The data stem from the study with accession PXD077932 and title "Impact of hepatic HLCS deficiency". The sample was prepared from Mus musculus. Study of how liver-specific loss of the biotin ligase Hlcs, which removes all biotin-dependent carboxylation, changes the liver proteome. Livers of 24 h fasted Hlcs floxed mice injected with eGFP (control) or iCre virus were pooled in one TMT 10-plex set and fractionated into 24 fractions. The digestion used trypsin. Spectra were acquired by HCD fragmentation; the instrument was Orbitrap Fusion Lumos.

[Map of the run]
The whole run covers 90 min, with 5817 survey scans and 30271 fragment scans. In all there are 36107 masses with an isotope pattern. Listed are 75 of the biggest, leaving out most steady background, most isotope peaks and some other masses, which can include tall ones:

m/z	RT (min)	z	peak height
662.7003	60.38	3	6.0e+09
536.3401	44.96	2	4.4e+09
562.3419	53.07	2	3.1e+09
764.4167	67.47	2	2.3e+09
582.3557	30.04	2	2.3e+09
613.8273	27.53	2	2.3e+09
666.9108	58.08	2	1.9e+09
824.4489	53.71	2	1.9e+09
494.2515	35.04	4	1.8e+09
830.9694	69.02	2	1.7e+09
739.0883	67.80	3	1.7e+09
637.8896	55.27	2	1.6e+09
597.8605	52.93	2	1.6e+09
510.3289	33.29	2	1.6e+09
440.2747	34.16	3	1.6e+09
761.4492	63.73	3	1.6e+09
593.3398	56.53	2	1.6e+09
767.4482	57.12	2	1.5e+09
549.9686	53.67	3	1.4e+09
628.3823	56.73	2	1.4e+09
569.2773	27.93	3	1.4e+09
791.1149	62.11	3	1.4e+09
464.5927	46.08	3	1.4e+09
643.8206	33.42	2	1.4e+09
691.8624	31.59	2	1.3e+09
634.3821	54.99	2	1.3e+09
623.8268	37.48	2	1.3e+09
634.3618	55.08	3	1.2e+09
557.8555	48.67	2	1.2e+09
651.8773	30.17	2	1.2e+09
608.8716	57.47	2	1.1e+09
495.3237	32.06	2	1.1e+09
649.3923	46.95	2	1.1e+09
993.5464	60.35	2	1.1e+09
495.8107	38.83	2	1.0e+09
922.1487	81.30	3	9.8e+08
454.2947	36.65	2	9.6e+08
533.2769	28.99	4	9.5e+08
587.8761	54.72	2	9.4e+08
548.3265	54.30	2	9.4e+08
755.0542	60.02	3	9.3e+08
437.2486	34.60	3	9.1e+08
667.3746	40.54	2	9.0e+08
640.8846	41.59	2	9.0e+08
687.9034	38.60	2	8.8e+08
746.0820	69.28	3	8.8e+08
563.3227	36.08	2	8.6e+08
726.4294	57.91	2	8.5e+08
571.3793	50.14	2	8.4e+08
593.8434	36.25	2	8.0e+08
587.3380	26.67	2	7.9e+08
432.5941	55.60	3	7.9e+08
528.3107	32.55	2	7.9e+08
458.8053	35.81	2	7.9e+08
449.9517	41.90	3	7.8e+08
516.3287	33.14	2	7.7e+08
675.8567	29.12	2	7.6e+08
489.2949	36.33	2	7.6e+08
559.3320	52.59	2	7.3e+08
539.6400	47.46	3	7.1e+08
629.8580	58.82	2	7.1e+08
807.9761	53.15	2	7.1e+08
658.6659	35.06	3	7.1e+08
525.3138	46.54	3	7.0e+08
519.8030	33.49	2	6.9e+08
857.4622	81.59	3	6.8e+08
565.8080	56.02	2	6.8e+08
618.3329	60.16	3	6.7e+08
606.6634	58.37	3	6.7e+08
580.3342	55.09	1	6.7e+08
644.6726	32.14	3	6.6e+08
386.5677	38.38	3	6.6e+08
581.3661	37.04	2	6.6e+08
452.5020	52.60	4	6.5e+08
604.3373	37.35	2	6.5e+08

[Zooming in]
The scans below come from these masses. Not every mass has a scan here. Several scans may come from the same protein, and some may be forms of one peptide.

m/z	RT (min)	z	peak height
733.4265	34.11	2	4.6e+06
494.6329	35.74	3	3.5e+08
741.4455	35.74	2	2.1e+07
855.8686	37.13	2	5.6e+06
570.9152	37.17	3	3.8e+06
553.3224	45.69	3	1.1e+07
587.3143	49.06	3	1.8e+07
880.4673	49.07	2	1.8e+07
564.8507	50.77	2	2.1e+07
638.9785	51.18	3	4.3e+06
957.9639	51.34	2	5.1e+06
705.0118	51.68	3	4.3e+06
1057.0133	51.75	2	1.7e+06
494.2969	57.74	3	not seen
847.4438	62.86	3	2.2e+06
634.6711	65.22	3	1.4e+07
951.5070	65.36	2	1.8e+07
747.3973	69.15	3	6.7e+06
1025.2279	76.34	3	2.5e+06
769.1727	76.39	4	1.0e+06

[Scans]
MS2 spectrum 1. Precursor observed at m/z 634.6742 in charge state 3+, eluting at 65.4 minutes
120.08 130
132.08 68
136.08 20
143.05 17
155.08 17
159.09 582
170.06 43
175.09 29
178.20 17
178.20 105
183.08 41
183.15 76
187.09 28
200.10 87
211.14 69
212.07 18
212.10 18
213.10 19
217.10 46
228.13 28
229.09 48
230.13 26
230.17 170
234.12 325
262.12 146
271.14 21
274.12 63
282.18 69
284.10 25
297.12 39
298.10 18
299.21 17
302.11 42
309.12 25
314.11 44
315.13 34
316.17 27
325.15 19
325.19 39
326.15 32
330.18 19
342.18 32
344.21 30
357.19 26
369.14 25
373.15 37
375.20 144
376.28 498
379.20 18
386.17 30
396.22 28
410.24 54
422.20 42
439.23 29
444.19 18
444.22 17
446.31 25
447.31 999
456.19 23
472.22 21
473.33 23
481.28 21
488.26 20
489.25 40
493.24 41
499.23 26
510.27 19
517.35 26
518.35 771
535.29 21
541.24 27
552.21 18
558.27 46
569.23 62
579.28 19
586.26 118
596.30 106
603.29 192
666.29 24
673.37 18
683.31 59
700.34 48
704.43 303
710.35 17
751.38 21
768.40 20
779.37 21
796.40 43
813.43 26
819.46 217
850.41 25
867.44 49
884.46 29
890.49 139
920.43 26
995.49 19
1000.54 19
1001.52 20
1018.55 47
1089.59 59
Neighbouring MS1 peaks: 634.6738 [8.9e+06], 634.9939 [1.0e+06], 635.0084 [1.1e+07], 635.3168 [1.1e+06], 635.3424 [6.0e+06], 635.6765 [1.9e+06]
Peptide: NFINNPLAQADWAAK[+229.1629]
Reliability: almost certain
Source protein: Myosin-9 (Myh9, Q8VDD5)
Annotation:
m/z 120.08: immonium F
m/z 159.09: immonium W
m/z 183.15: internal-PL-CO
m/z 200.10: internal-AQ
m/z 211.14: internal-PL
m/z 212.10: internal-NP
m/z 228.13: internal-IN
m/z 229.09: internal-NN
m/z 230.17: tag ion
m/z 234.12: a2
m/z 262.12: b2
m/z 271.14: internal-AQA
m/z 274.12: internal-DW-CO
m/z 282.18: internal-PLA
m/z 302.11: internal-DW
m/z 315.13: internal-QAD
m/z 325.19: internal-NPL
m/z 326.15: internal-NNP
m/z 342.18: internal-INN
m/z 344.21: y4-NH3++
m/z 357.19: b3-H2O
m/z 373.15: internal-ADW
m/z 375.20: b3
m/z 376.28: y1
m/z 386.17: internal-AQAD
m/z 396.22: internal-NPLA
m/z 410.24: internal-PLAQ
m/z 439.23: internal-INNP
m/z 444.19: internal-ADWA
m/z 447.31: y2
m/z 472.22: b4-NH3
m/z 481.28: internal-PLAQA
m/z 489.25: b4
m/z 518.35: y3
m/z 586.26: b5-NH3
m/z 596.30: internal-PLAQAD
m/z 603.29: b5
m/z 683.31: b6-NH3
m/z 700.34: b6
m/z 704.43: y4
m/z 796.40: b7-NH3
m/z 813.43: b7
m/z 819.46: y5
m/z 867.44: b8-NH3
m/z 884.46: b8
m/z 890.49: y6
m/z 995.49: b9-NH3
m/z 1000.54: y7-H2O
m/z 1001.52: y7-NH3
m/z 1018.55: y7
m/z 1089.59: y8

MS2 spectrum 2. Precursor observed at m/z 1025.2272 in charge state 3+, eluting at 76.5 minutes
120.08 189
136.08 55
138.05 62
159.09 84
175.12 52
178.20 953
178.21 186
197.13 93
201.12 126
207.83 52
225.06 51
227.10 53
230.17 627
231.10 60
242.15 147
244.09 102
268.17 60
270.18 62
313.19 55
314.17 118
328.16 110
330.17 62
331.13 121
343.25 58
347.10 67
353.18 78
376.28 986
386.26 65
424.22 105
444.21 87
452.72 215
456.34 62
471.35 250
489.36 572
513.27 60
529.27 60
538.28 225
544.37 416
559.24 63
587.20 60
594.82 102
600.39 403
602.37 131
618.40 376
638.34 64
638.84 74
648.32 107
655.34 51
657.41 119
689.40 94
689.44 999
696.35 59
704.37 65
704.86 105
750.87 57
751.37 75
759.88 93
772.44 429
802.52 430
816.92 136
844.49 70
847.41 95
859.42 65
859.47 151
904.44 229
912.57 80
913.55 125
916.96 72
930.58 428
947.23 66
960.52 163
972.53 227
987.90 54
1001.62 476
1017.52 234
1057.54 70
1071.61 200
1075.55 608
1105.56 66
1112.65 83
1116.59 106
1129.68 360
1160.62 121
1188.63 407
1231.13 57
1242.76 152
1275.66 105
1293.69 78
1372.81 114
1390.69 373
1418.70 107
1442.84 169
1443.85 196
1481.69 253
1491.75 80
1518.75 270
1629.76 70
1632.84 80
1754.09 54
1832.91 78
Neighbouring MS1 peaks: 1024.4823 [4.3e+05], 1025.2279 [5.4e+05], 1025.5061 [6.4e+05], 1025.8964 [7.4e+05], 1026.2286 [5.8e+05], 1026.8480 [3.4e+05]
Peptide: K[+229.1629]LEGDSTDLSDQIAELQAQIAELK[+229.1629]
Reliability: almost certain
Source protein: Myosin-9 (Myh9, Q8VDD5)
Annotation:
m/z 201.12: internal-LS
m/z 230.17: tag ion
m/z 242.15: internal-QI
m/z 244.09: internal-DQ
m/z 313.19: internal-QIA
m/z 314.17: internal-IAE
m/z 328.16: internal-QAQ
m/z 330.17: internal-TDL
m/z 331.13: internal-SDQ
m/z 376.28: y1
m/z 444.21: internal-LSDQ
m/z 471.35: b2
m/z 489.36: y2
m/z 529.27: b8-H2O++
m/z 538.28: b8++
m/z 594.82: b9++
m/z 600.39: b3
m/z 618.40: y3
m/z 638.34: b10++
m/z 638.84: b10++ isotope
m/z 657.41: b4
m/z 689.44: y4
m/z 750.87: b12-H2O++
m/z 751.37: b12-H2O++ isotope
m/z 759.88: b12++
m/z 772.44: b5
m/z 802.52: y5
m/z 859.47: b6
m/z 912.57: y6-H2O
m/z 913.55: y6-NH3
m/z 930.58: y6
m/z 960.52: b7
m/z 1001.62: y7
m/z 1057.54: b8-H2O
m/z 1075.55: b8
m/z 1112.65: y8-NH3
m/z 1129.68: y8
m/z 1188.63: b9
m/z 1242.76: y9
m/z 1275.66: b10
m/z 1390.69: b11
m/z 1442.84: y11
m/z 1443.85: y11 isotope
m/z 1518.75: b12

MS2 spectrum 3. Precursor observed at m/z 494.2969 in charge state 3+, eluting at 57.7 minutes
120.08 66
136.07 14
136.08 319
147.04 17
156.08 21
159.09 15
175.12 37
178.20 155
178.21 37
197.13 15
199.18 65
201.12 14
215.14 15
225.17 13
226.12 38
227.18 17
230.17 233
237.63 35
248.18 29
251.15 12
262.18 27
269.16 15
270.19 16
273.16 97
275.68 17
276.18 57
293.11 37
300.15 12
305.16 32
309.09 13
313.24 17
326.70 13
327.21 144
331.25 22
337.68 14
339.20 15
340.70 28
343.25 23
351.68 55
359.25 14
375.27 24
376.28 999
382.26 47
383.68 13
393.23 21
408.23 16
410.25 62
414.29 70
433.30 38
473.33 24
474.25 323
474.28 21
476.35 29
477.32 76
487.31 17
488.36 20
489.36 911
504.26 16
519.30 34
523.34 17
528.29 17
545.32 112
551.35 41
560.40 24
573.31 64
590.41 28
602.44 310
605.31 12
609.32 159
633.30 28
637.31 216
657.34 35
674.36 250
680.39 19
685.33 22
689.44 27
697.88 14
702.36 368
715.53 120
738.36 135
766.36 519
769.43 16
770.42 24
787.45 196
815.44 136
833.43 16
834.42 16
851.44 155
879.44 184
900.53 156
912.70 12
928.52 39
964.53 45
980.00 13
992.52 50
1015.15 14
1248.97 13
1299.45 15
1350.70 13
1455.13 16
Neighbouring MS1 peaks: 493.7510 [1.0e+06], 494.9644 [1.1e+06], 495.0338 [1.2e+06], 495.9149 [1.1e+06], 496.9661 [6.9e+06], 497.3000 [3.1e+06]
Peptide: RLGM[+15.9949]YELLLK[+229.1629]
Reliability: almost certain
Source protein: Inter alpha-trypsin inhibitor, heavy chain 4 (Itih4, A6X935)
Annotation:
m/z 136.08: immonium Y
m/z 199.18: internal-LL-CO
m/z 227.18: internal-LL
m/z 230.17: tag ion
m/z 237.63: b4++
m/z 270.19: b2
m/z 293.11: internal-YE
m/z 327.21: b3
m/z 359.25: y1-NH3
m/z 376.28: y1
m/z 383.68: b6++
m/z 410.25: b4-CH4SO
m/z 474.25: b4
m/z 489.36: y2
m/z 573.31: b5-CH4SO
m/z 602.44: y3
m/z 609.32: a5
m/z 637.31: b5
m/z 702.36: b6-CH4SO
m/z 715.53: y4
m/z 738.36: a6
m/z 766.36: b6
m/z 815.44: b7-CH4SO
m/z 851.44: a7
m/z 879.44: b7
m/z 928.52: b8-CH4SO
m/z 964.53: a8
m/z 992.52: b8

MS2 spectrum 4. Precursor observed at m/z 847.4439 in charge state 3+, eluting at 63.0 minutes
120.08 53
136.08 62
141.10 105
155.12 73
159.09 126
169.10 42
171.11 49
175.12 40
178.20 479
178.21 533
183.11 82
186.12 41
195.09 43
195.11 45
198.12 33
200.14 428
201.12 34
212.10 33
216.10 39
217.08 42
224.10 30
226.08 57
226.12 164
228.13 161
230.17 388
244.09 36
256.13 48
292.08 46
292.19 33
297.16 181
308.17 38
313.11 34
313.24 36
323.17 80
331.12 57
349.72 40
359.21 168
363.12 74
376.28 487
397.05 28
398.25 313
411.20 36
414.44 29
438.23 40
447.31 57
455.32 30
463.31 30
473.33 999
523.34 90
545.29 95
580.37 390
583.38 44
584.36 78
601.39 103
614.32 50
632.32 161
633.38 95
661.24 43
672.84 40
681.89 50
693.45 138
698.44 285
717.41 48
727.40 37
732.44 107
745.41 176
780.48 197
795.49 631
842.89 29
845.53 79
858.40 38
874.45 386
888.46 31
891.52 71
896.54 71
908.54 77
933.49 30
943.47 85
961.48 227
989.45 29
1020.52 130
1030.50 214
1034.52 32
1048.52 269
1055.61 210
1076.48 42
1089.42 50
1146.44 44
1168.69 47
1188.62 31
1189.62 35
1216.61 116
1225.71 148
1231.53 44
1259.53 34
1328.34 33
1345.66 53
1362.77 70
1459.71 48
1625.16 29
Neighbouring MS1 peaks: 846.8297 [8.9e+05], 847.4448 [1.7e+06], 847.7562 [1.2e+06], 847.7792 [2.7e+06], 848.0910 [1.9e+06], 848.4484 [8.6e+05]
Peptide: [+229.1629]-EWSLESSPAQNWTPPQPK[+229.1629]
Reliability: almost certain
Source protein: ADP-ribosylation factor GTPase-activating protein 1 (Arfgap1, Q9EPJ9)
Annotation:
m/z 141.10: internal-PA-CO
m/z 159.09: immonium W
m/z 169.10: internal-PA
m/z 183.11: internal-SL-H2O
m/z 195.11: internal-PP
m/z 198.12: internal-PQ-CO
m/z 201.12: internal-SL
m/z 217.08: internal-ES
m/z 226.12: internal-PQ
m/z 230.17: tag ion
m/z 256.13: internal-SPA
m/z 297.16: internal-PAQ
m/z 323.17: internal-PPQ
m/z 349.72: y4++
m/z 359.21: b1
m/z 376.28: y1
m/z 398.25: y5++
m/z 411.20: internal-PAQN
m/z 455.32: y2-H2O
m/z 473.33: y2
m/z 545.29: b2
m/z 583.38: y3-H2O
m/z 584.36: y3-NH3
m/z 601.39: y3
m/z 614.32: b3-H2O
m/z 632.32: b3
m/z 698.44: y4
m/z 717.41: a4
m/z 727.40: b4-H2O
m/z 745.41: b4
m/z 795.49: y5
m/z 874.45: b5
m/z 896.54: y6
m/z 933.49: a6
m/z 943.47: b6-H2O
m/z 961.48: b6
m/z 1020.52: a7
m/z 1030.50: b7-H2O
m/z 1048.52: b7
m/z 1188.62: a9
m/z 1189.62: a9 isotope
m/z 1216.61: b9

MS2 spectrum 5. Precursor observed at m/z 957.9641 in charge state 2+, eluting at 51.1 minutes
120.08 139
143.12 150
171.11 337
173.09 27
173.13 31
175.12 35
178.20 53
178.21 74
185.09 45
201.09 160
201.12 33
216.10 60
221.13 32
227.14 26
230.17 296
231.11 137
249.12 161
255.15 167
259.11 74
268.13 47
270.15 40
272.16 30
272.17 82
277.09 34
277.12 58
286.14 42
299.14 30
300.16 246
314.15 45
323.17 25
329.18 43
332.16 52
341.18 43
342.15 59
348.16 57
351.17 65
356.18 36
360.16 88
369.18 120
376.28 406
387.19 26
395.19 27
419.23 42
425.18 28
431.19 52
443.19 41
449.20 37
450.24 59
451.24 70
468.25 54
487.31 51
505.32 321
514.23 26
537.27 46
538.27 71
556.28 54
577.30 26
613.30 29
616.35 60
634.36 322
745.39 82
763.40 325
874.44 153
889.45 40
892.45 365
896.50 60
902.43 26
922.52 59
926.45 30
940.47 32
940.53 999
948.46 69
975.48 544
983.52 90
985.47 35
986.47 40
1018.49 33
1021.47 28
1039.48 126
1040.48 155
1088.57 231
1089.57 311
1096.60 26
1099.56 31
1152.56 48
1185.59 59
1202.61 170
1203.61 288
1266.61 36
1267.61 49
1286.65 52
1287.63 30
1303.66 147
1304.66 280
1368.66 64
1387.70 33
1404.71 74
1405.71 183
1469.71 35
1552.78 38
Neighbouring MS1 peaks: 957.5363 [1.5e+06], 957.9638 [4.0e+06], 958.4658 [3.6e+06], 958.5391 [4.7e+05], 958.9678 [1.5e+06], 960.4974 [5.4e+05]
Peptide: VAEFTTNLM[+15.9949]EEEEK[+229.1629]
Reliability: almost certain
Source protein: Myosin-9 (Myh9, Q8VDD5)
Annotation:
m/z 120.08: immonium F
m/z 143.12: a2
m/z 171.11: b2
m/z 230.17: tag ion
m/z 272.16: a3
m/z 300.16: b3
m/z 329.18: internal-TNL
m/z 348.16: internal-AEF
m/z 376.28: y1
m/z 449.20: internal-AEFT
m/z 487.31: y2-H2O
m/z 505.32: y2
m/z 616.35: y3-H2O
m/z 634.36: y3
m/z 745.39: y4-H2O
m/z 763.40: y4
m/z 874.44: y5-H2O
m/z 892.45: y5
m/z 975.48: y6-CH4SO
m/z 1021.47: y6-H2O
m/z 1039.48: y6
m/z 1040.48: y6 isotope
m/z 1088.57: y7-CH4SO
m/z 1089.57: y7-CH4SO isotope
m/z 1152.56: y7
m/z 1202.61: y8-CH4SO
m/z 1266.61: y8
m/z 1267.61: y8 isotope
m/z 1303.66: y9-CH4SO
m/z 1404.71: y10-CH4SO

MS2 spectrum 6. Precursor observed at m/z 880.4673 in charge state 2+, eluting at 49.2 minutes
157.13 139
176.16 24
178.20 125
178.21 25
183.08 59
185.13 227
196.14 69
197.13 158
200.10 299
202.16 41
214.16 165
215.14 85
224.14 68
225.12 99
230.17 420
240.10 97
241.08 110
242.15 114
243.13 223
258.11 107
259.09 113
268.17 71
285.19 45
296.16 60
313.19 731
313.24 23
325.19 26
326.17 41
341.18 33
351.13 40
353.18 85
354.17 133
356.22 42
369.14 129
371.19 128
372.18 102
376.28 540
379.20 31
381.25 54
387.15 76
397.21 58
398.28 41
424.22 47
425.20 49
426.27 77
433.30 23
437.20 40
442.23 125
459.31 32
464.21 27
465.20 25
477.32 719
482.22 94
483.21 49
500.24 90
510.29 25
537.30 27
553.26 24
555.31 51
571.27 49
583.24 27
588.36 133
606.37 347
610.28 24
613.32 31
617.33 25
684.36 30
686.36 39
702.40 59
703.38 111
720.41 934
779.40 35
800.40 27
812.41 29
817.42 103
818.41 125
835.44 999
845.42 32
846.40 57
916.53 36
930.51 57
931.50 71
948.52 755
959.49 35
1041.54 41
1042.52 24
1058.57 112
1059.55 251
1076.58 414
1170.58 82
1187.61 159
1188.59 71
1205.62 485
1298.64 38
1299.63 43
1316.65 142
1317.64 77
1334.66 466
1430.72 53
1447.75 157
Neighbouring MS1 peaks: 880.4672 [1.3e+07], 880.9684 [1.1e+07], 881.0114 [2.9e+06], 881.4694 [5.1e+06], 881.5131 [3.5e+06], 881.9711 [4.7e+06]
Peptide: IAQLEEQLDNETK[+229.1629]
Reliability: almost certain
Source protein: Myosin-9 (Myh9, Q8VDD5)
Annotation:
m/z 157.13: a2
m/z 185.13: b2
m/z 200.10: internal-AQ
m/z 214.16: internal-QL-CO
m/z 215.14: internal-LE-CO
m/z 225.12: internal-LE-H2O
m/z 230.17: tag ion
m/z 240.10: internal-EQ-H2O
m/z 241.08: internal-EE-H2O
m/z 242.15: internal-QL
m/z 243.13: internal-LE
m/z 258.11: internal-EQ
m/z 259.09: internal-EE
m/z 285.19: a3
m/z 296.16: b3-NH3
m/z 313.19: b3
m/z 353.18: internal-QLE-H2O
m/z 354.17: internal-LEE-H2O
m/z 369.14: internal-EEQ-H2O
m/z 371.19: internal-QLE
m/z 372.18: internal-LEE
m/z 376.28: y1
m/z 387.15: internal-EEQ
m/z 398.28: a4
m/z 426.27: b4
m/z 442.23: internal-AQLE
m/z 459.31: y2-H2O
m/z 477.32: y2
m/z 500.24: internal-QLEE
m/z 537.30: b5-H2O
m/z 555.31: b5
m/z 588.36: y3-H2O
m/z 606.37: y3
m/z 684.36: b6
m/z 702.40: y4-H2O
m/z 703.38: y4-NH3
m/z 720.41: y4
m/z 779.40: y11-H2O++
m/z 812.41: b7
m/z 817.42: y5-H2O
m/z 818.41: y5-NH3
m/z 835.44: y5
m/z 930.51: y6-H2O
m/z 931.50: y6-NH3
m/z 948.52: y6
m/z 1058.57: y7-H2O
m/z 1059.55: y7-NH3
m/z 1076.58: y7
m/z 1187.61: y8-H2O
m/z 1188.59: y8-NH3
m/z 1205.62: y8
m/z 1316.65: y9-H2O
m/z 1317.64: y9-NH3
m/z 1334.66: y9
m/z 1430.72: y10-NH3
m/z 1447.75: y10

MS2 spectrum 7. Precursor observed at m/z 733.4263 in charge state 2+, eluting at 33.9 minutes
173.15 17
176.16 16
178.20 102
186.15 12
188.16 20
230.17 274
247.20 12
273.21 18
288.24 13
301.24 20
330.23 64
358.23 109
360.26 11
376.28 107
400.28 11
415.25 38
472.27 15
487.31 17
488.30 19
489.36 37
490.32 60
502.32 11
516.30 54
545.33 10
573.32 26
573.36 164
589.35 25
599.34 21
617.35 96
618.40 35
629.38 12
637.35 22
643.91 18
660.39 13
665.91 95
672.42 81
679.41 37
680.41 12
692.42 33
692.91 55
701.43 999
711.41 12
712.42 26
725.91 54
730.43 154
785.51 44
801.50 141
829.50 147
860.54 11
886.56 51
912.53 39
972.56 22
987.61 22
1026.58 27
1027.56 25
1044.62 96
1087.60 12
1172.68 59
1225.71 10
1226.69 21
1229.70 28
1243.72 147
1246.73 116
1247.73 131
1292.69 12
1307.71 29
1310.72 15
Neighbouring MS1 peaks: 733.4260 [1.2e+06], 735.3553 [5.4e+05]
Peptide: [+229.1629]-QGTTLVM[+15.9949]NK[+229.1629]
Reliability: almost certain
Source protein: Glutathione synthetase (Gss, P51855)
Annotation:
m/z 230.17: tag ion
m/z 330.23: a1
m/z 358.23: b1
m/z 376.28: y1
m/z 415.25: b2
m/z 488.30: a3
m/z 490.32: y2
m/z 516.30: b3
m/z 573.36: y3-CH4SO
m/z 589.35: a4
m/z 599.34: b4-H2O
m/z 617.35: b4
m/z 637.35: y3
m/z 672.42: y4-CH4SO
m/z 701.43: parent-CH4SO++
m/z 712.42: b5-H2O
m/z 730.43: b5
m/z 785.51: y5-CH4SO
m/z 801.50: a6
m/z 829.50: b6
m/z 886.56: y6-CH4SO
m/z 912.53: b7-CH4SO
m/z 987.61: y7-CH4SO
m/z 1026.58: b8-CH4SO
m/z 1044.62: y8-CH4SO

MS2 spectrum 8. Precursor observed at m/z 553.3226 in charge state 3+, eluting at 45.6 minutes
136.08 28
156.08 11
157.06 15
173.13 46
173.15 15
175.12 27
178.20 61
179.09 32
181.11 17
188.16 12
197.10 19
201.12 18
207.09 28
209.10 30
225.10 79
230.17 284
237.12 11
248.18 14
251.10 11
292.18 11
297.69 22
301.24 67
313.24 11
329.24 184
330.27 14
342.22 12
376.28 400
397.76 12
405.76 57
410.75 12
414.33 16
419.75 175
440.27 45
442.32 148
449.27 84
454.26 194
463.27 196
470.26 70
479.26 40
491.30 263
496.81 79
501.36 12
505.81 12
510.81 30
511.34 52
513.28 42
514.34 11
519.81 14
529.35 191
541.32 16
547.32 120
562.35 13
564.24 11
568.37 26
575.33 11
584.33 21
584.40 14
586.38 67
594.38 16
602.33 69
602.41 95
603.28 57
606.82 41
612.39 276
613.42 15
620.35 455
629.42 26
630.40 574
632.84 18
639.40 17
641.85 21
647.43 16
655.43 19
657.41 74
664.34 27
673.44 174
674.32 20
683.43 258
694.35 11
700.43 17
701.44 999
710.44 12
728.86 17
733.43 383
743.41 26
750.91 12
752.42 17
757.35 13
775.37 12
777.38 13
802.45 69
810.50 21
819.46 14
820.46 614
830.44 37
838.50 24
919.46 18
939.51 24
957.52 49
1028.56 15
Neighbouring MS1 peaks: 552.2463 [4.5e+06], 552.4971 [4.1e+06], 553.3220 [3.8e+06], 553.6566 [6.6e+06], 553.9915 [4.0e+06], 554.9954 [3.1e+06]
Peptide: [+229.1629]-VISTAHSLEDK[+229.1629]
Reliability: almost certain
Source protein: Quinone oxidoreductase-like protein 1 (Cryzl1, Q921W4)
Annotation:
m/z 173.13: internal-IS-CO
m/z 181.11: internal-AH-CO
m/z 197.10: internal-HS-CO
m/z 201.12: internal-IS
m/z 207.09: internal-HS-H2O
m/z 209.10: internal-AH
m/z 225.10: internal-HS
m/z 230.17: tag ion
m/z 301.24: a1
m/z 329.24: b1
m/z 376.28: y1
m/z 410.75: b6-H2O++
m/z 414.33: a2
m/z 419.75: b6++
m/z 442.32: b2
m/z 454.26: b7-H2O++
m/z 463.27: b7++
m/z 470.26: y6-H2O++
m/z 479.26: y6++
m/z 491.30: y2
m/z 501.36: a3
m/z 510.81: b8-H2O++
m/z 511.34: b3-H2O
m/z 519.81: b8++
m/z 529.35: b3
m/z 547.32: parent-H2O+++
m/z 575.33: b9-H2O++
m/z 584.33: b9++
m/z 602.33: y3-H2O
m/z 602.41: a4
m/z 612.39: b4-H2O
m/z 620.35: y3
m/z 630.40: b4
m/z 632.84: b10-H2O++
m/z 641.85: b10++
m/z 673.44: a5
m/z 683.43: b5-H2O
m/z 701.44: b5
m/z 733.43: y4
m/z 802.45: y5-H2O
m/z 810.50: a6
m/z 820.46: y5
m/z 838.50: b6
m/z 939.51: y6-H2O
m/z 957.52: y6
m/z 1028.56: y7

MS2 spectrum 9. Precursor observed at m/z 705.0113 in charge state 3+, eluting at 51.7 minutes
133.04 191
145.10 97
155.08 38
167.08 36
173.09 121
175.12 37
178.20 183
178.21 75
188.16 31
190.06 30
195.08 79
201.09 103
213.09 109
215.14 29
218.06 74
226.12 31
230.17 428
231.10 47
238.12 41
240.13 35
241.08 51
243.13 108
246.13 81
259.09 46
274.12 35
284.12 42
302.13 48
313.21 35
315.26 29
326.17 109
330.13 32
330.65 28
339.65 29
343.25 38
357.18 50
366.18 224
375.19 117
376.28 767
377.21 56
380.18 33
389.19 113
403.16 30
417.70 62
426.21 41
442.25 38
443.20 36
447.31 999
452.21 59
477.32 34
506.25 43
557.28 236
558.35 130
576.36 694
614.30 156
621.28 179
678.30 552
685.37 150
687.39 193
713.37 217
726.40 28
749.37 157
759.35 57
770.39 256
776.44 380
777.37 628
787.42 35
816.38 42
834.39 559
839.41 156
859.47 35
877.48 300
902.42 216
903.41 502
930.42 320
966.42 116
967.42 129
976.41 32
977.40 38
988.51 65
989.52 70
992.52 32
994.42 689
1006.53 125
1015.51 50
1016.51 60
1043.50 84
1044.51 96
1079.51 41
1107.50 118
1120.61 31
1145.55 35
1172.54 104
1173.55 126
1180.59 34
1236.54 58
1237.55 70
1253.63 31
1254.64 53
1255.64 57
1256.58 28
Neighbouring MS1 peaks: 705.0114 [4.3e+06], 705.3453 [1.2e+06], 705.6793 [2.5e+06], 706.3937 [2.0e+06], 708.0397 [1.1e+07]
Peptide: [+229.1629]-M[+15.9949]EDGVGC[+57.0215]LETAEEAK[+229.1629]
Reliability: almost certain
Source protein: Myosin-9 (Myh9, Q8VDD5)
Annotation:
m/z 133.04: immonium C(cam)
m/z 145.10: internal-TA-CO
m/z 155.08: internal-TA-H2O
m/z 173.09: internal-TA
m/z 190.06: internal-GC[+57.0215]-CO
m/z 201.09: internal-AE
m/z 213.09: internal-ET-H2O
m/z 215.14: internal-LE-CO
m/z 218.06: internal-GC[+57.0215]
m/z 230.17: tag ion
m/z 231.10: internal-ET
m/z 241.08: internal-EE-H2O
m/z 243.13: internal-LE
m/z 246.13: internal-C[+57.0215]L-CO
m/z 259.09: internal-EE
m/z 274.12: internal-C[+57.0215]L
m/z 284.12: internal-ETA-H2O
m/z 302.13: internal-ETA
m/z 330.13: internal-AEE
m/z 376.28: y1
m/z 377.21: b1
m/z 403.16: internal-C[+57.0215]LE
m/z 442.25: b2-CH4SO
m/z 447.31: y2
m/z 506.25: b2
m/z 557.28: b3-CH4SO
m/z 558.35: y3-H2O
m/z 576.36: y3
m/z 614.30: b4-CH4SO
m/z 621.28: b3
m/z 678.30: b4
m/z 687.39: y4-H2O
m/z 713.37: b5-CH4SO
m/z 749.37: a5
m/z 759.35: b5-H2O
m/z 770.39: b6-CH4SO
m/z 776.44: y5
m/z 777.37: b5
m/z 816.38: b6-H2O
m/z 834.39: b6
m/z 859.47: y6-H2O
m/z 877.48: y6
m/z 930.42: b7-CH4SO
m/z 966.42: a7
m/z 967.42: a7 isotope
m/z 976.41: b7-H2O
m/z 988.51: y7-H2O
m/z 989.52: y7-H2O isotope
m/z 994.42: b7
m/z 1006.53: y7
m/z 1043.50: b8-CH4SO
m/z 1044.51: b8-CH4SO isotope
m/z 1079.51: a8
m/z 1107.50: b8
m/z 1172.54: b9-CH4SO
m/z 1173.55: b9-CH4SO isotope
m/z 1236.54: b9
m/z 1237.55: b9 isotope

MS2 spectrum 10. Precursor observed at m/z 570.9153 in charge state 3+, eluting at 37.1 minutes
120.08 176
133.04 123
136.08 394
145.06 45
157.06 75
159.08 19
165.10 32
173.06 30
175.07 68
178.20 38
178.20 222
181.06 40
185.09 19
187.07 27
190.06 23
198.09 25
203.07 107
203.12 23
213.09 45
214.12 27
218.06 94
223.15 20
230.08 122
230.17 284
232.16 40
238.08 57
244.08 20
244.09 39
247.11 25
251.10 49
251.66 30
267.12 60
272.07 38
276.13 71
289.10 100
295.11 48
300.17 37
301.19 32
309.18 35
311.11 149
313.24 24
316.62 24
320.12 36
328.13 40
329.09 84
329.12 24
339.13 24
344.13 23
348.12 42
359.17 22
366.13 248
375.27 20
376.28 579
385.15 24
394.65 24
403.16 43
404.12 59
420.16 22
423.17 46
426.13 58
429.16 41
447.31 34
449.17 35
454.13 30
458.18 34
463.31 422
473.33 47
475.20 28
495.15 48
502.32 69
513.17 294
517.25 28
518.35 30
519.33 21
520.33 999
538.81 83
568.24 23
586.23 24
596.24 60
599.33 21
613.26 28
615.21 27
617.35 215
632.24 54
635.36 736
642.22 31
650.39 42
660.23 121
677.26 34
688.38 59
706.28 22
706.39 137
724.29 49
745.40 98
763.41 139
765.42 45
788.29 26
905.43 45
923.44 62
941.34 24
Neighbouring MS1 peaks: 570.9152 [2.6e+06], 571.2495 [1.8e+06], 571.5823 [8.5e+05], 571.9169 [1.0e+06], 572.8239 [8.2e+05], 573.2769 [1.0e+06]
Peptide: SDYM[+15.9949]FQC[+57.0215]GADGSK[+229.1629]
Reliability: almost certain
Source protein: Glutathione synthetase (Gss, P51855)
Annotation:
m/z 120.08: immonium F
m/z 133.04: immonium C(cam)
m/z 136.08: immonium Y
m/z 145.06: internal-GS
m/z 159.08: internal-AD-CO
m/z 173.06: internal-DG
m/z 175.07: a2
m/z 187.07: internal-AD
m/z 190.06: internal-C[+57.0215]G-CO
m/z 203.07: b2
m/z 218.06: internal-C[+57.0215]G
m/z 223.15: y2-H2O++
m/z 230.17: tag ion
m/z 232.16: y2++
m/z 244.09: internal-GAD
m/z 251.66: y3-H2O++
m/z 267.12: internal-M[+15.9949]F-CO
m/z 276.13: internal-FQ
m/z 289.10: internal-QC[+57.0215]
m/z 295.11: internal-M[+15.9949]F
m/z 309.18: y4-H2O++
m/z 311.11: internal-YM[+15.9949]
m/z 348.12: b3-H2O
m/z 366.13: b3
m/z 376.28: y1
m/z 404.12: internal-C[+57.0215]GAD
m/z 423.17: internal-M[+15.9949]FQ
m/z 426.13: internal-DYM[+15.9949]
m/z 449.17: b4-CH4SO
m/z 458.18: internal-YM[+15.9949]F
m/z 463.31: y2
m/z 495.15: b4-H2O
m/z 502.32: y3-H2O
m/z 513.17: b4
m/z 517.25: y8-H2O++
m/z 520.33: y3
m/z 586.23: internal-YM[+15.9949]FQ
m/z 596.24: b5-CH4SO
m/z 617.35: y4-H2O
m/z 632.24: a5
m/z 635.36: y4
m/z 642.22: b5-H2O
m/z 660.23: b5
m/z 688.38: y5-H2O
m/z 706.39: y5
m/z 724.29: b6-CH4SO
m/z 745.40: y6-H2O
m/z 763.41: y6
m/z 788.29: b6
m/z 905.43: y7-H2O
m/z 923.44: y7
m/z 941.34: b8-CH4SO

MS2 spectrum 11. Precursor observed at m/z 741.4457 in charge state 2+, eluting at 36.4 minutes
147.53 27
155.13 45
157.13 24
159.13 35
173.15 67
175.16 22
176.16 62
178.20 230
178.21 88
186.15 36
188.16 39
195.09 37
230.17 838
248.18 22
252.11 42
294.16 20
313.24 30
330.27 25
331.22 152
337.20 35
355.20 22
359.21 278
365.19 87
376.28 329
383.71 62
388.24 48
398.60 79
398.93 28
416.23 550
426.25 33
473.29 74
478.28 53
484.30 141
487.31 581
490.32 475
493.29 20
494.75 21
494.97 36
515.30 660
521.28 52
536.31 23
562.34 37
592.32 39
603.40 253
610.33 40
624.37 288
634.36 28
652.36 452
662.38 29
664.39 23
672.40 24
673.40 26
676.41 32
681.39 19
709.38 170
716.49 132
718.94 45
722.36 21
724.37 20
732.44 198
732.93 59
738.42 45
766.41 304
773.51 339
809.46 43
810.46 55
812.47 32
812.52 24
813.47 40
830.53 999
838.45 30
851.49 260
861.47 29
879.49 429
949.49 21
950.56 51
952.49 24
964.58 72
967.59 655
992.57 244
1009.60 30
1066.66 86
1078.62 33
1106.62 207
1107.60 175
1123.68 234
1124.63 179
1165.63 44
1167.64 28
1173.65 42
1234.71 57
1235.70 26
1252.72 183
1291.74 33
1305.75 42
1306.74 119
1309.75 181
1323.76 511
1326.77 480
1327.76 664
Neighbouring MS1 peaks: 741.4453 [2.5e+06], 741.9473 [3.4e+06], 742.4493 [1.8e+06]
Peptide: [+229.1629]-EGVHGGLINK[+229.1629]
Reliability: almost certain
Source protein: Profilin-1 (Pfn1, P62962)
Annotation:
m/z 195.09: internal-HG
m/z 230.17: tag ion
m/z 252.11: internal-HGG
m/z 294.16: internal-GVH
m/z 331.22: a1
m/z 355.20: b5++
m/z 359.21: b1
m/z 365.19: internal-HGGL
m/z 376.28: y1
m/z 383.71: b6++
m/z 388.24: a2
m/z 416.23: b2
m/z 473.29: y2-NH3
m/z 484.30: y7++
m/z 487.31: a3
m/z 490.32: y2
m/z 515.30: b3
m/z 562.34: y9++
m/z 603.40: y3
m/z 624.37: a4
m/z 652.36: b4
m/z 681.39: a5
m/z 709.38: b5
m/z 716.49: y4
m/z 732.44: parent-H2O++
m/z 732.93: parent-NH3++
m/z 766.41: b6
m/z 773.51: y5
m/z 830.53: y6
m/z 851.49: a7
m/z 861.47: b7-H2O
m/z 879.49: b7
m/z 950.56: y7-NH3
m/z 964.58: a8
m/z 967.59: y7
m/z 992.57: b8
m/z 1066.66: y8
m/z 1078.62: a9
m/z 1106.62: b9
m/z 1123.68: y9

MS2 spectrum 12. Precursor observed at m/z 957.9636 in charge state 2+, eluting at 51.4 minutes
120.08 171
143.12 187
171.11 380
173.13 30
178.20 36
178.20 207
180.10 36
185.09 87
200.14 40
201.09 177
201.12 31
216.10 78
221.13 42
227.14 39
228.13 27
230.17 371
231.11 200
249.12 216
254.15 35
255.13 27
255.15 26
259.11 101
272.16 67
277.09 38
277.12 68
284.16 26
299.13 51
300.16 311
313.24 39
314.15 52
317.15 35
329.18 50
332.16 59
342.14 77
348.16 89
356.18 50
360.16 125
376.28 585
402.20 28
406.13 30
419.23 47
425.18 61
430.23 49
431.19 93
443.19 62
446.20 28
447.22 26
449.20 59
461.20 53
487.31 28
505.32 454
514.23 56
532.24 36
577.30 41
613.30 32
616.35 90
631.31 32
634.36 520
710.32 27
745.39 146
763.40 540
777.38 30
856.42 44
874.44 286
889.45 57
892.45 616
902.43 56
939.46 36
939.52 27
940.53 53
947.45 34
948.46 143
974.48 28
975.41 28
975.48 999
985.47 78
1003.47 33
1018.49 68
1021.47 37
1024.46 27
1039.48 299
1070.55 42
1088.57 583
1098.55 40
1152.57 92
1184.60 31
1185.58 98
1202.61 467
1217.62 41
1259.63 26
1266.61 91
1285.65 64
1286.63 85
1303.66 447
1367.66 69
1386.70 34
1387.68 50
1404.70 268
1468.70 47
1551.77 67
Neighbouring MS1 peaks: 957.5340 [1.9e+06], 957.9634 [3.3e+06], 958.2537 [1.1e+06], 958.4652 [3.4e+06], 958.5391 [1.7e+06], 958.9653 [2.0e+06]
Same precursor as scan 5 and at about the same time. Shared peaks include scan 5's y1, y2, y3, y4, y5, y6, y7 and y8.
Peptide: VAEFTTNLM[+15.9949]EEEEK[+229.1629]
Reliability: almost certain
Source protein: Myosin-9 (Myh9, Q8VDD5)
Annotation:
m/z 120.08: immonium F
m/z 143.12: a2
m/z 171.11: b2
m/z 200.14: internal-NL-CO
m/z 201.09: internal-AE
m/z 216.10: internal-TN
m/z 221.13: internal-FT-CO
m/z 228.13: internal-NL
m/z 230.17: tag ion
m/z 231.11: internal-FT-H2O
m/z 249.12: internal-FT
m/z 259.11: internal-EF-H2O
m/z 272.16: a3
m/z 277.09: internal-M[+15.9949]E
m/z 277.12: internal-EF
m/z 299.13: internal-TTN-H2O
m/z 300.16: b3
m/z 317.15: internal-TTN
m/z 329.18: internal-TNL
m/z 348.16: internal-AEF
m/z 376.28: y1
m/z 406.13: internal-M[+15.9949]EE
m/z 419.23: a4
m/z 430.23: internal-TTNL
m/z 447.22: b4
m/z 449.20: internal-AEFT
m/z 487.31: y2-H2O
m/z 505.32: y2
m/z 616.35: y3-H2O
m/z 631.31: b6-H2O
m/z 634.36: y3
m/z 745.39: y4-H2O
m/z 763.40: y4
m/z 874.44: y5-H2O
m/z 892.45: y5
m/z 975.48: y6-CH4SO
m/z 1021.47: y6-H2O
m/z 1039.48: y6
m/z 1088.57: y7-CH4SO
m/z 1152.57: y7
m/z 1202.61: y8-CH4SO
m/z 1266.61: y8
m/z 1303.66: y9-CH4SO
m/z 1367.66: y9
m/z 1404.70: y10-CH4SO
m/z 1468.70: y10
m/z 1551.77: y11-CH4SO

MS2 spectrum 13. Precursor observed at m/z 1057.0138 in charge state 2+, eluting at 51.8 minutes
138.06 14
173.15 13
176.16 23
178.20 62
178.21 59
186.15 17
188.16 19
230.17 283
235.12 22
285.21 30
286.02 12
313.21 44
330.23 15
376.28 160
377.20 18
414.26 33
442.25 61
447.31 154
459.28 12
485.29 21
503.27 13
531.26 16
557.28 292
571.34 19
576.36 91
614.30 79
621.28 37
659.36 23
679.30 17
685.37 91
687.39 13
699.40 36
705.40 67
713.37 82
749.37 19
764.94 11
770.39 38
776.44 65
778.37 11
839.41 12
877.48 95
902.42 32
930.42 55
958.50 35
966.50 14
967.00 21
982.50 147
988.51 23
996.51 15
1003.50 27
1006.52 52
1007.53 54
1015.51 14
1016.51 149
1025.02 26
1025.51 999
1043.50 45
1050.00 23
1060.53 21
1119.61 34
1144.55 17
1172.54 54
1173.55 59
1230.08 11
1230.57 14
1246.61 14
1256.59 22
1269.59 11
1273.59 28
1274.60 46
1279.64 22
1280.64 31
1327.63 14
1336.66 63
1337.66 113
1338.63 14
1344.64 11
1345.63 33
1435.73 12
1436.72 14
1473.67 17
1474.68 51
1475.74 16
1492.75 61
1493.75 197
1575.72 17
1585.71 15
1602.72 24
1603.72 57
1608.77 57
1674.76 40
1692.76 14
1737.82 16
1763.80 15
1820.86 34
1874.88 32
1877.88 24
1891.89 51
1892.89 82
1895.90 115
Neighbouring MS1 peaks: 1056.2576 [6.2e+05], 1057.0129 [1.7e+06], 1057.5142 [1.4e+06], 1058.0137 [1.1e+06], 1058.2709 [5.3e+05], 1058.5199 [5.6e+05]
Same neutral mass as scan 9, at another charge and at about the same time. Recurring here: scan 9's b1, b3, y1, y2, y3, y5, y6 and y7.
Peptide: [+229.1629]-M[+15.9949]EDGVGC[+57.0215]LETAEEAK[+229.1629]
Reliability: almost certain
Source protein: Myosin-9 (Myh9, Q8VDD5)
Annotation:
m/z 230.17: tag ion
m/z 376.28: y1
m/z 377.20: b1
m/z 442.25: b2-CH4SO
m/z 447.31: y2
m/z 557.28: b3-CH4SO
m/z 576.36: y3
m/z 614.30: b4-CH4SO
m/z 621.28: b3
m/z 687.39: y4-H2O
m/z 705.40: y4
m/z 713.37: b5-CH4SO
m/z 770.39: b6-CH4SO
m/z 776.44: y5
m/z 877.48: y6
m/z 930.42: b7-CH4SO
m/z 988.51: y7-H2O
m/z 1006.52: y7
m/z 1007.53: y7 isotope
m/z 1025.02: parent-CH4SO++
m/z 1043.50: b8-CH4SO
m/z 1119.61: y8
m/z 1172.54: b9-CH4SO
m/z 1173.55: b9-CH4SO isotope
m/z 1273.59: b10-CH4SO
m/z 1279.64: y9
m/z 1280.64: y9 isotope
m/z 1336.66: y10
m/z 1344.64: b11-CH4SO
m/z 1435.73: y11
m/z 1436.72: y11 isotope
m/z 1473.67: b12-CH4SO
m/z 1492.75: y12
m/z 1602.72: b13-CH4SO

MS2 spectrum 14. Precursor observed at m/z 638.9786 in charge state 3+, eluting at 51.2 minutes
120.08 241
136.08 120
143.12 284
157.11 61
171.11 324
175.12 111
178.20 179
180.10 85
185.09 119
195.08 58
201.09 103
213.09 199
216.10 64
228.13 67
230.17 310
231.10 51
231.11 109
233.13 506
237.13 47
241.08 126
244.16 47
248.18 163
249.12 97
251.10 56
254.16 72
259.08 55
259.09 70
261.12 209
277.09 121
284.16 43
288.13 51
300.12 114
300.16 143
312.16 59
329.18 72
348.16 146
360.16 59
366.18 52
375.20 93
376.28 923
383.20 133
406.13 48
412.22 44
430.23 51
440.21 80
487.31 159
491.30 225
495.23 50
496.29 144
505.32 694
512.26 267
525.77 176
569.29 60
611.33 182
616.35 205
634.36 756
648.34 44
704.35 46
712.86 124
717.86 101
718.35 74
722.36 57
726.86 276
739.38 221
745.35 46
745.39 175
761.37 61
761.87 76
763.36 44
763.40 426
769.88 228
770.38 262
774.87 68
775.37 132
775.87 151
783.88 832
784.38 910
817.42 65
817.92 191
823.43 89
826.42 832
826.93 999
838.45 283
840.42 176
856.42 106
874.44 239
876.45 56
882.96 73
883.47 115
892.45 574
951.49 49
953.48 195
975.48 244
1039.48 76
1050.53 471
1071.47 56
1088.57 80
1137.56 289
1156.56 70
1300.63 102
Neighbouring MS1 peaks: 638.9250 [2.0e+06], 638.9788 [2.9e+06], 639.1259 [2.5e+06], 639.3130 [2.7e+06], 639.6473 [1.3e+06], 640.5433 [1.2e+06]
The same neutral mass as scan 5, in a different charge state and at about the same time. Shared peaks include that scan's b2, b3, y1, y2, y3, y4, y5 and y6.
Peptide: VAEFTTNLM[+15.9949]EEEEK[+229.1629]
Reliability: almost certain
Source protein: Myosin-9 (Myh9, Q8VDD5)
Annotation:
m/z 120.08: immonium F
m/z 143.12: a2
m/z 171.11: b2
m/z 230.17: tag ion
m/z 244.16: y2-H2O++
m/z 300.16: b3
m/z 329.18: internal-TNL
m/z 348.16: internal-AEF
m/z 376.28: y1
m/z 406.13: internal-M[+15.9949]EE
m/z 430.23: internal-TTNL
m/z 487.31: y2-H2O
m/z 505.32: y2
m/z 616.35: y3-H2O
m/z 634.36: y3
m/z 745.35: b7-H2O
m/z 745.39: y4-H2O
m/z 763.36: b7
m/z 763.40: y4
m/z 874.44: y5-H2O
m/z 876.45: b8
m/z 892.45: y5
m/z 975.48: y6-CH4SO
m/z 1039.48: y6
m/z 1088.57: y7-CH4SO

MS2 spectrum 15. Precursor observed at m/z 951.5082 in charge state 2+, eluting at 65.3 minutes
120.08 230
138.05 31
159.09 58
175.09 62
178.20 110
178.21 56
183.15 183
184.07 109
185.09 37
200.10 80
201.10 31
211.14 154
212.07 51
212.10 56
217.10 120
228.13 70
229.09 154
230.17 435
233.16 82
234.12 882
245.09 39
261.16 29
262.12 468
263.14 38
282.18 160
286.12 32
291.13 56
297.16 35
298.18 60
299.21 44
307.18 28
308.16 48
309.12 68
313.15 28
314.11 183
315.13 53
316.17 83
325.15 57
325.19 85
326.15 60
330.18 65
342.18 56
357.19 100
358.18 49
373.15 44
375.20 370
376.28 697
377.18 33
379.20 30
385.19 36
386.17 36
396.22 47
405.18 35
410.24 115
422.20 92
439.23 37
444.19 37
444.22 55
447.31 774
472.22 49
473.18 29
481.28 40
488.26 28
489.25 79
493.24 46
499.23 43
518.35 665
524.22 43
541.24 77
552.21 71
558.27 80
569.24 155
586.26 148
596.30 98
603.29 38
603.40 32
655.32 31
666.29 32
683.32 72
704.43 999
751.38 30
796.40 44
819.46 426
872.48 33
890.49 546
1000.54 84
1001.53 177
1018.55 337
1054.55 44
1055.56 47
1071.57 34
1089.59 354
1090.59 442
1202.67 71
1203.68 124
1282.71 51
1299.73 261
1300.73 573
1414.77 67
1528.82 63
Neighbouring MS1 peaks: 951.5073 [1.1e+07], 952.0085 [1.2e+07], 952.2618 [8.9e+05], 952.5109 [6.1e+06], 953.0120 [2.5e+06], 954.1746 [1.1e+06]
The same neutral mass as scan 1, in a different charge state and at about the same time. Recurring here: scan 1's y1, y2, y3, y4, y5, y6, y7 and y8.
Peptide: NFINNPLAQADWAAK[+229.1629]
Reliability: almost certain
Source protein: Myosin-9 (Myh9, Q8VDD5)
Annotation:
m/z 120.08: immonium F
m/z 159.09: immonium W
m/z 183.15: internal-PL-CO
m/z 200.10: internal-AQ
m/z 201.10: internal-NN-CO
m/z 211.14: internal-PL
m/z 212.10: internal-NP
m/z 228.13: internal-IN
m/z 229.09: internal-NN
m/z 230.17: tag ion
m/z 233.16: internal-FI-CO
m/z 234.12: a2
m/z 245.09: b2-NH3
m/z 261.16: internal-FI
m/z 262.12: b2
m/z 282.18: internal-PLA
m/z 315.13: internal-QAD
m/z 325.19: internal-NPL
m/z 326.15: internal-NNP
m/z 342.18: internal-INN
m/z 357.19: b3-H2O
m/z 358.18: b3-NH3
m/z 373.15: internal-ADW
m/z 375.20: b3
m/z 376.28: y1
m/z 386.17: internal-AQAD
m/z 396.22: internal-NPLA
m/z 410.24: internal-PLAQ
m/z 439.23: internal-INNP
m/z 444.19: internal-ADWA
m/z 447.31: y2
m/z 472.22: b4-NH3
m/z 481.28: internal-PLAQA
m/z 489.25: b4
m/z 518.35: y3
m/z 586.26: b5-NH3
m/z 596.30: internal-PLAQAD
m/z 603.29: b5
m/z 683.32: b6-NH3
m/z 704.43: y4
m/z 796.40: b7-NH3
m/z 819.46: y5
m/z 872.48: y6-H2O
m/z 890.49: y6
m/z 1000.54: y7-H2O
m/z 1001.53: y7-NH3
m/z 1018.55: y7
m/z 1071.57: y8-H2O
m/z 1089.59: y8
m/z 1090.59: y8 isotope
m/z 1202.67: y9
m/z 1282.71: y10-NH3
m/z 1299.73: y10

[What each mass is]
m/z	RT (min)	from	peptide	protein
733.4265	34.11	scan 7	[+229.1629]-QGTTLVM[+15.9949]NK[+229.1629]	Gss
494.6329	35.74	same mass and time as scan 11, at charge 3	[+229.1629]-EGVHGGLINK[+229.1629]	Pfn1
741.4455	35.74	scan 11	[+229.1629]-EGVHGGLINK[+229.1629]	Pfn1
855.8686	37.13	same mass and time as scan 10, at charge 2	SDYM[+15.9949]FQC[+57.0215]GADGSK[+229.1629]	Gss
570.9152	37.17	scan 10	SDYM[+15.9949]FQC[+57.0215]GADGSK[+229.1629]	Gss
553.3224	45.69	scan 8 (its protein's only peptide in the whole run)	[+229.1629]-VISTAHSLEDK[+229.1629]	Cryzl1 (rests on one peptide)
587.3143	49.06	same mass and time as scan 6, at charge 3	IAQLEEQLDNETK[+229.1629]	Myh9
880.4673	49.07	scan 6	IAQLEEQLDNETK[+229.1629]	Myh9
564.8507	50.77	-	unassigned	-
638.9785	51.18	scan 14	VAEFTTNLM[+15.9949]EEEEK[+229.1629]	Myh9
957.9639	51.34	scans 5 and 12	VAEFTTNLM[+15.9949]EEEEK[+229.1629]	Myh9
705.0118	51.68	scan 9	[+229.1629]-M[+15.9949]EDGVGC[+57.0215]LETAEEAK[+229.1629]	Myh9
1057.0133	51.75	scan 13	[+229.1629]-M[+15.9949]EDGVGC[+57.0215]LETAEEAK[+229.1629]	Myh9
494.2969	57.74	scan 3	RLGM[+15.9949]YELLLK[+229.1629]	Itih4
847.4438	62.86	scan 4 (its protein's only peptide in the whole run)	[+229.1629]-EWSLESSPAQNWTPPQPK[+229.1629]	Arfgap1 (rests on one peptide)
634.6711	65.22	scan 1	NFINNPLAQADWAAK[+229.1629]	Myh9
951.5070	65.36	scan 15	NFINNPLAQADWAAK[+229.1629]	Myh9
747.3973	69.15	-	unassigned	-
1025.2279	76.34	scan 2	K[+229.1629]LEGDSTDLSDQIAELQAQIAELK[+229.1629]	Myh9
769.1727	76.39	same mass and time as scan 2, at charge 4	K[+229.1629]LEGDSTDLSDQIAELQAQIAELK[+229.1629]	Myh9

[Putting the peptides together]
- Scans 1, 2, 5, 6, 9, 12, 13, 14 and 15: 5 peptides of Myosin-9 (Myh9, Q8VDD5). These scans cover residues 15-29, 1001-1014, 1052-1075, 1373-1387 and 1816-1828 of its 1960 residues.
- Scans 7 and 10: 2 peptides of Glutathione synthetase (Gss, P51855). These scans cover residues 126-138 and 435-443 of its 474 residues.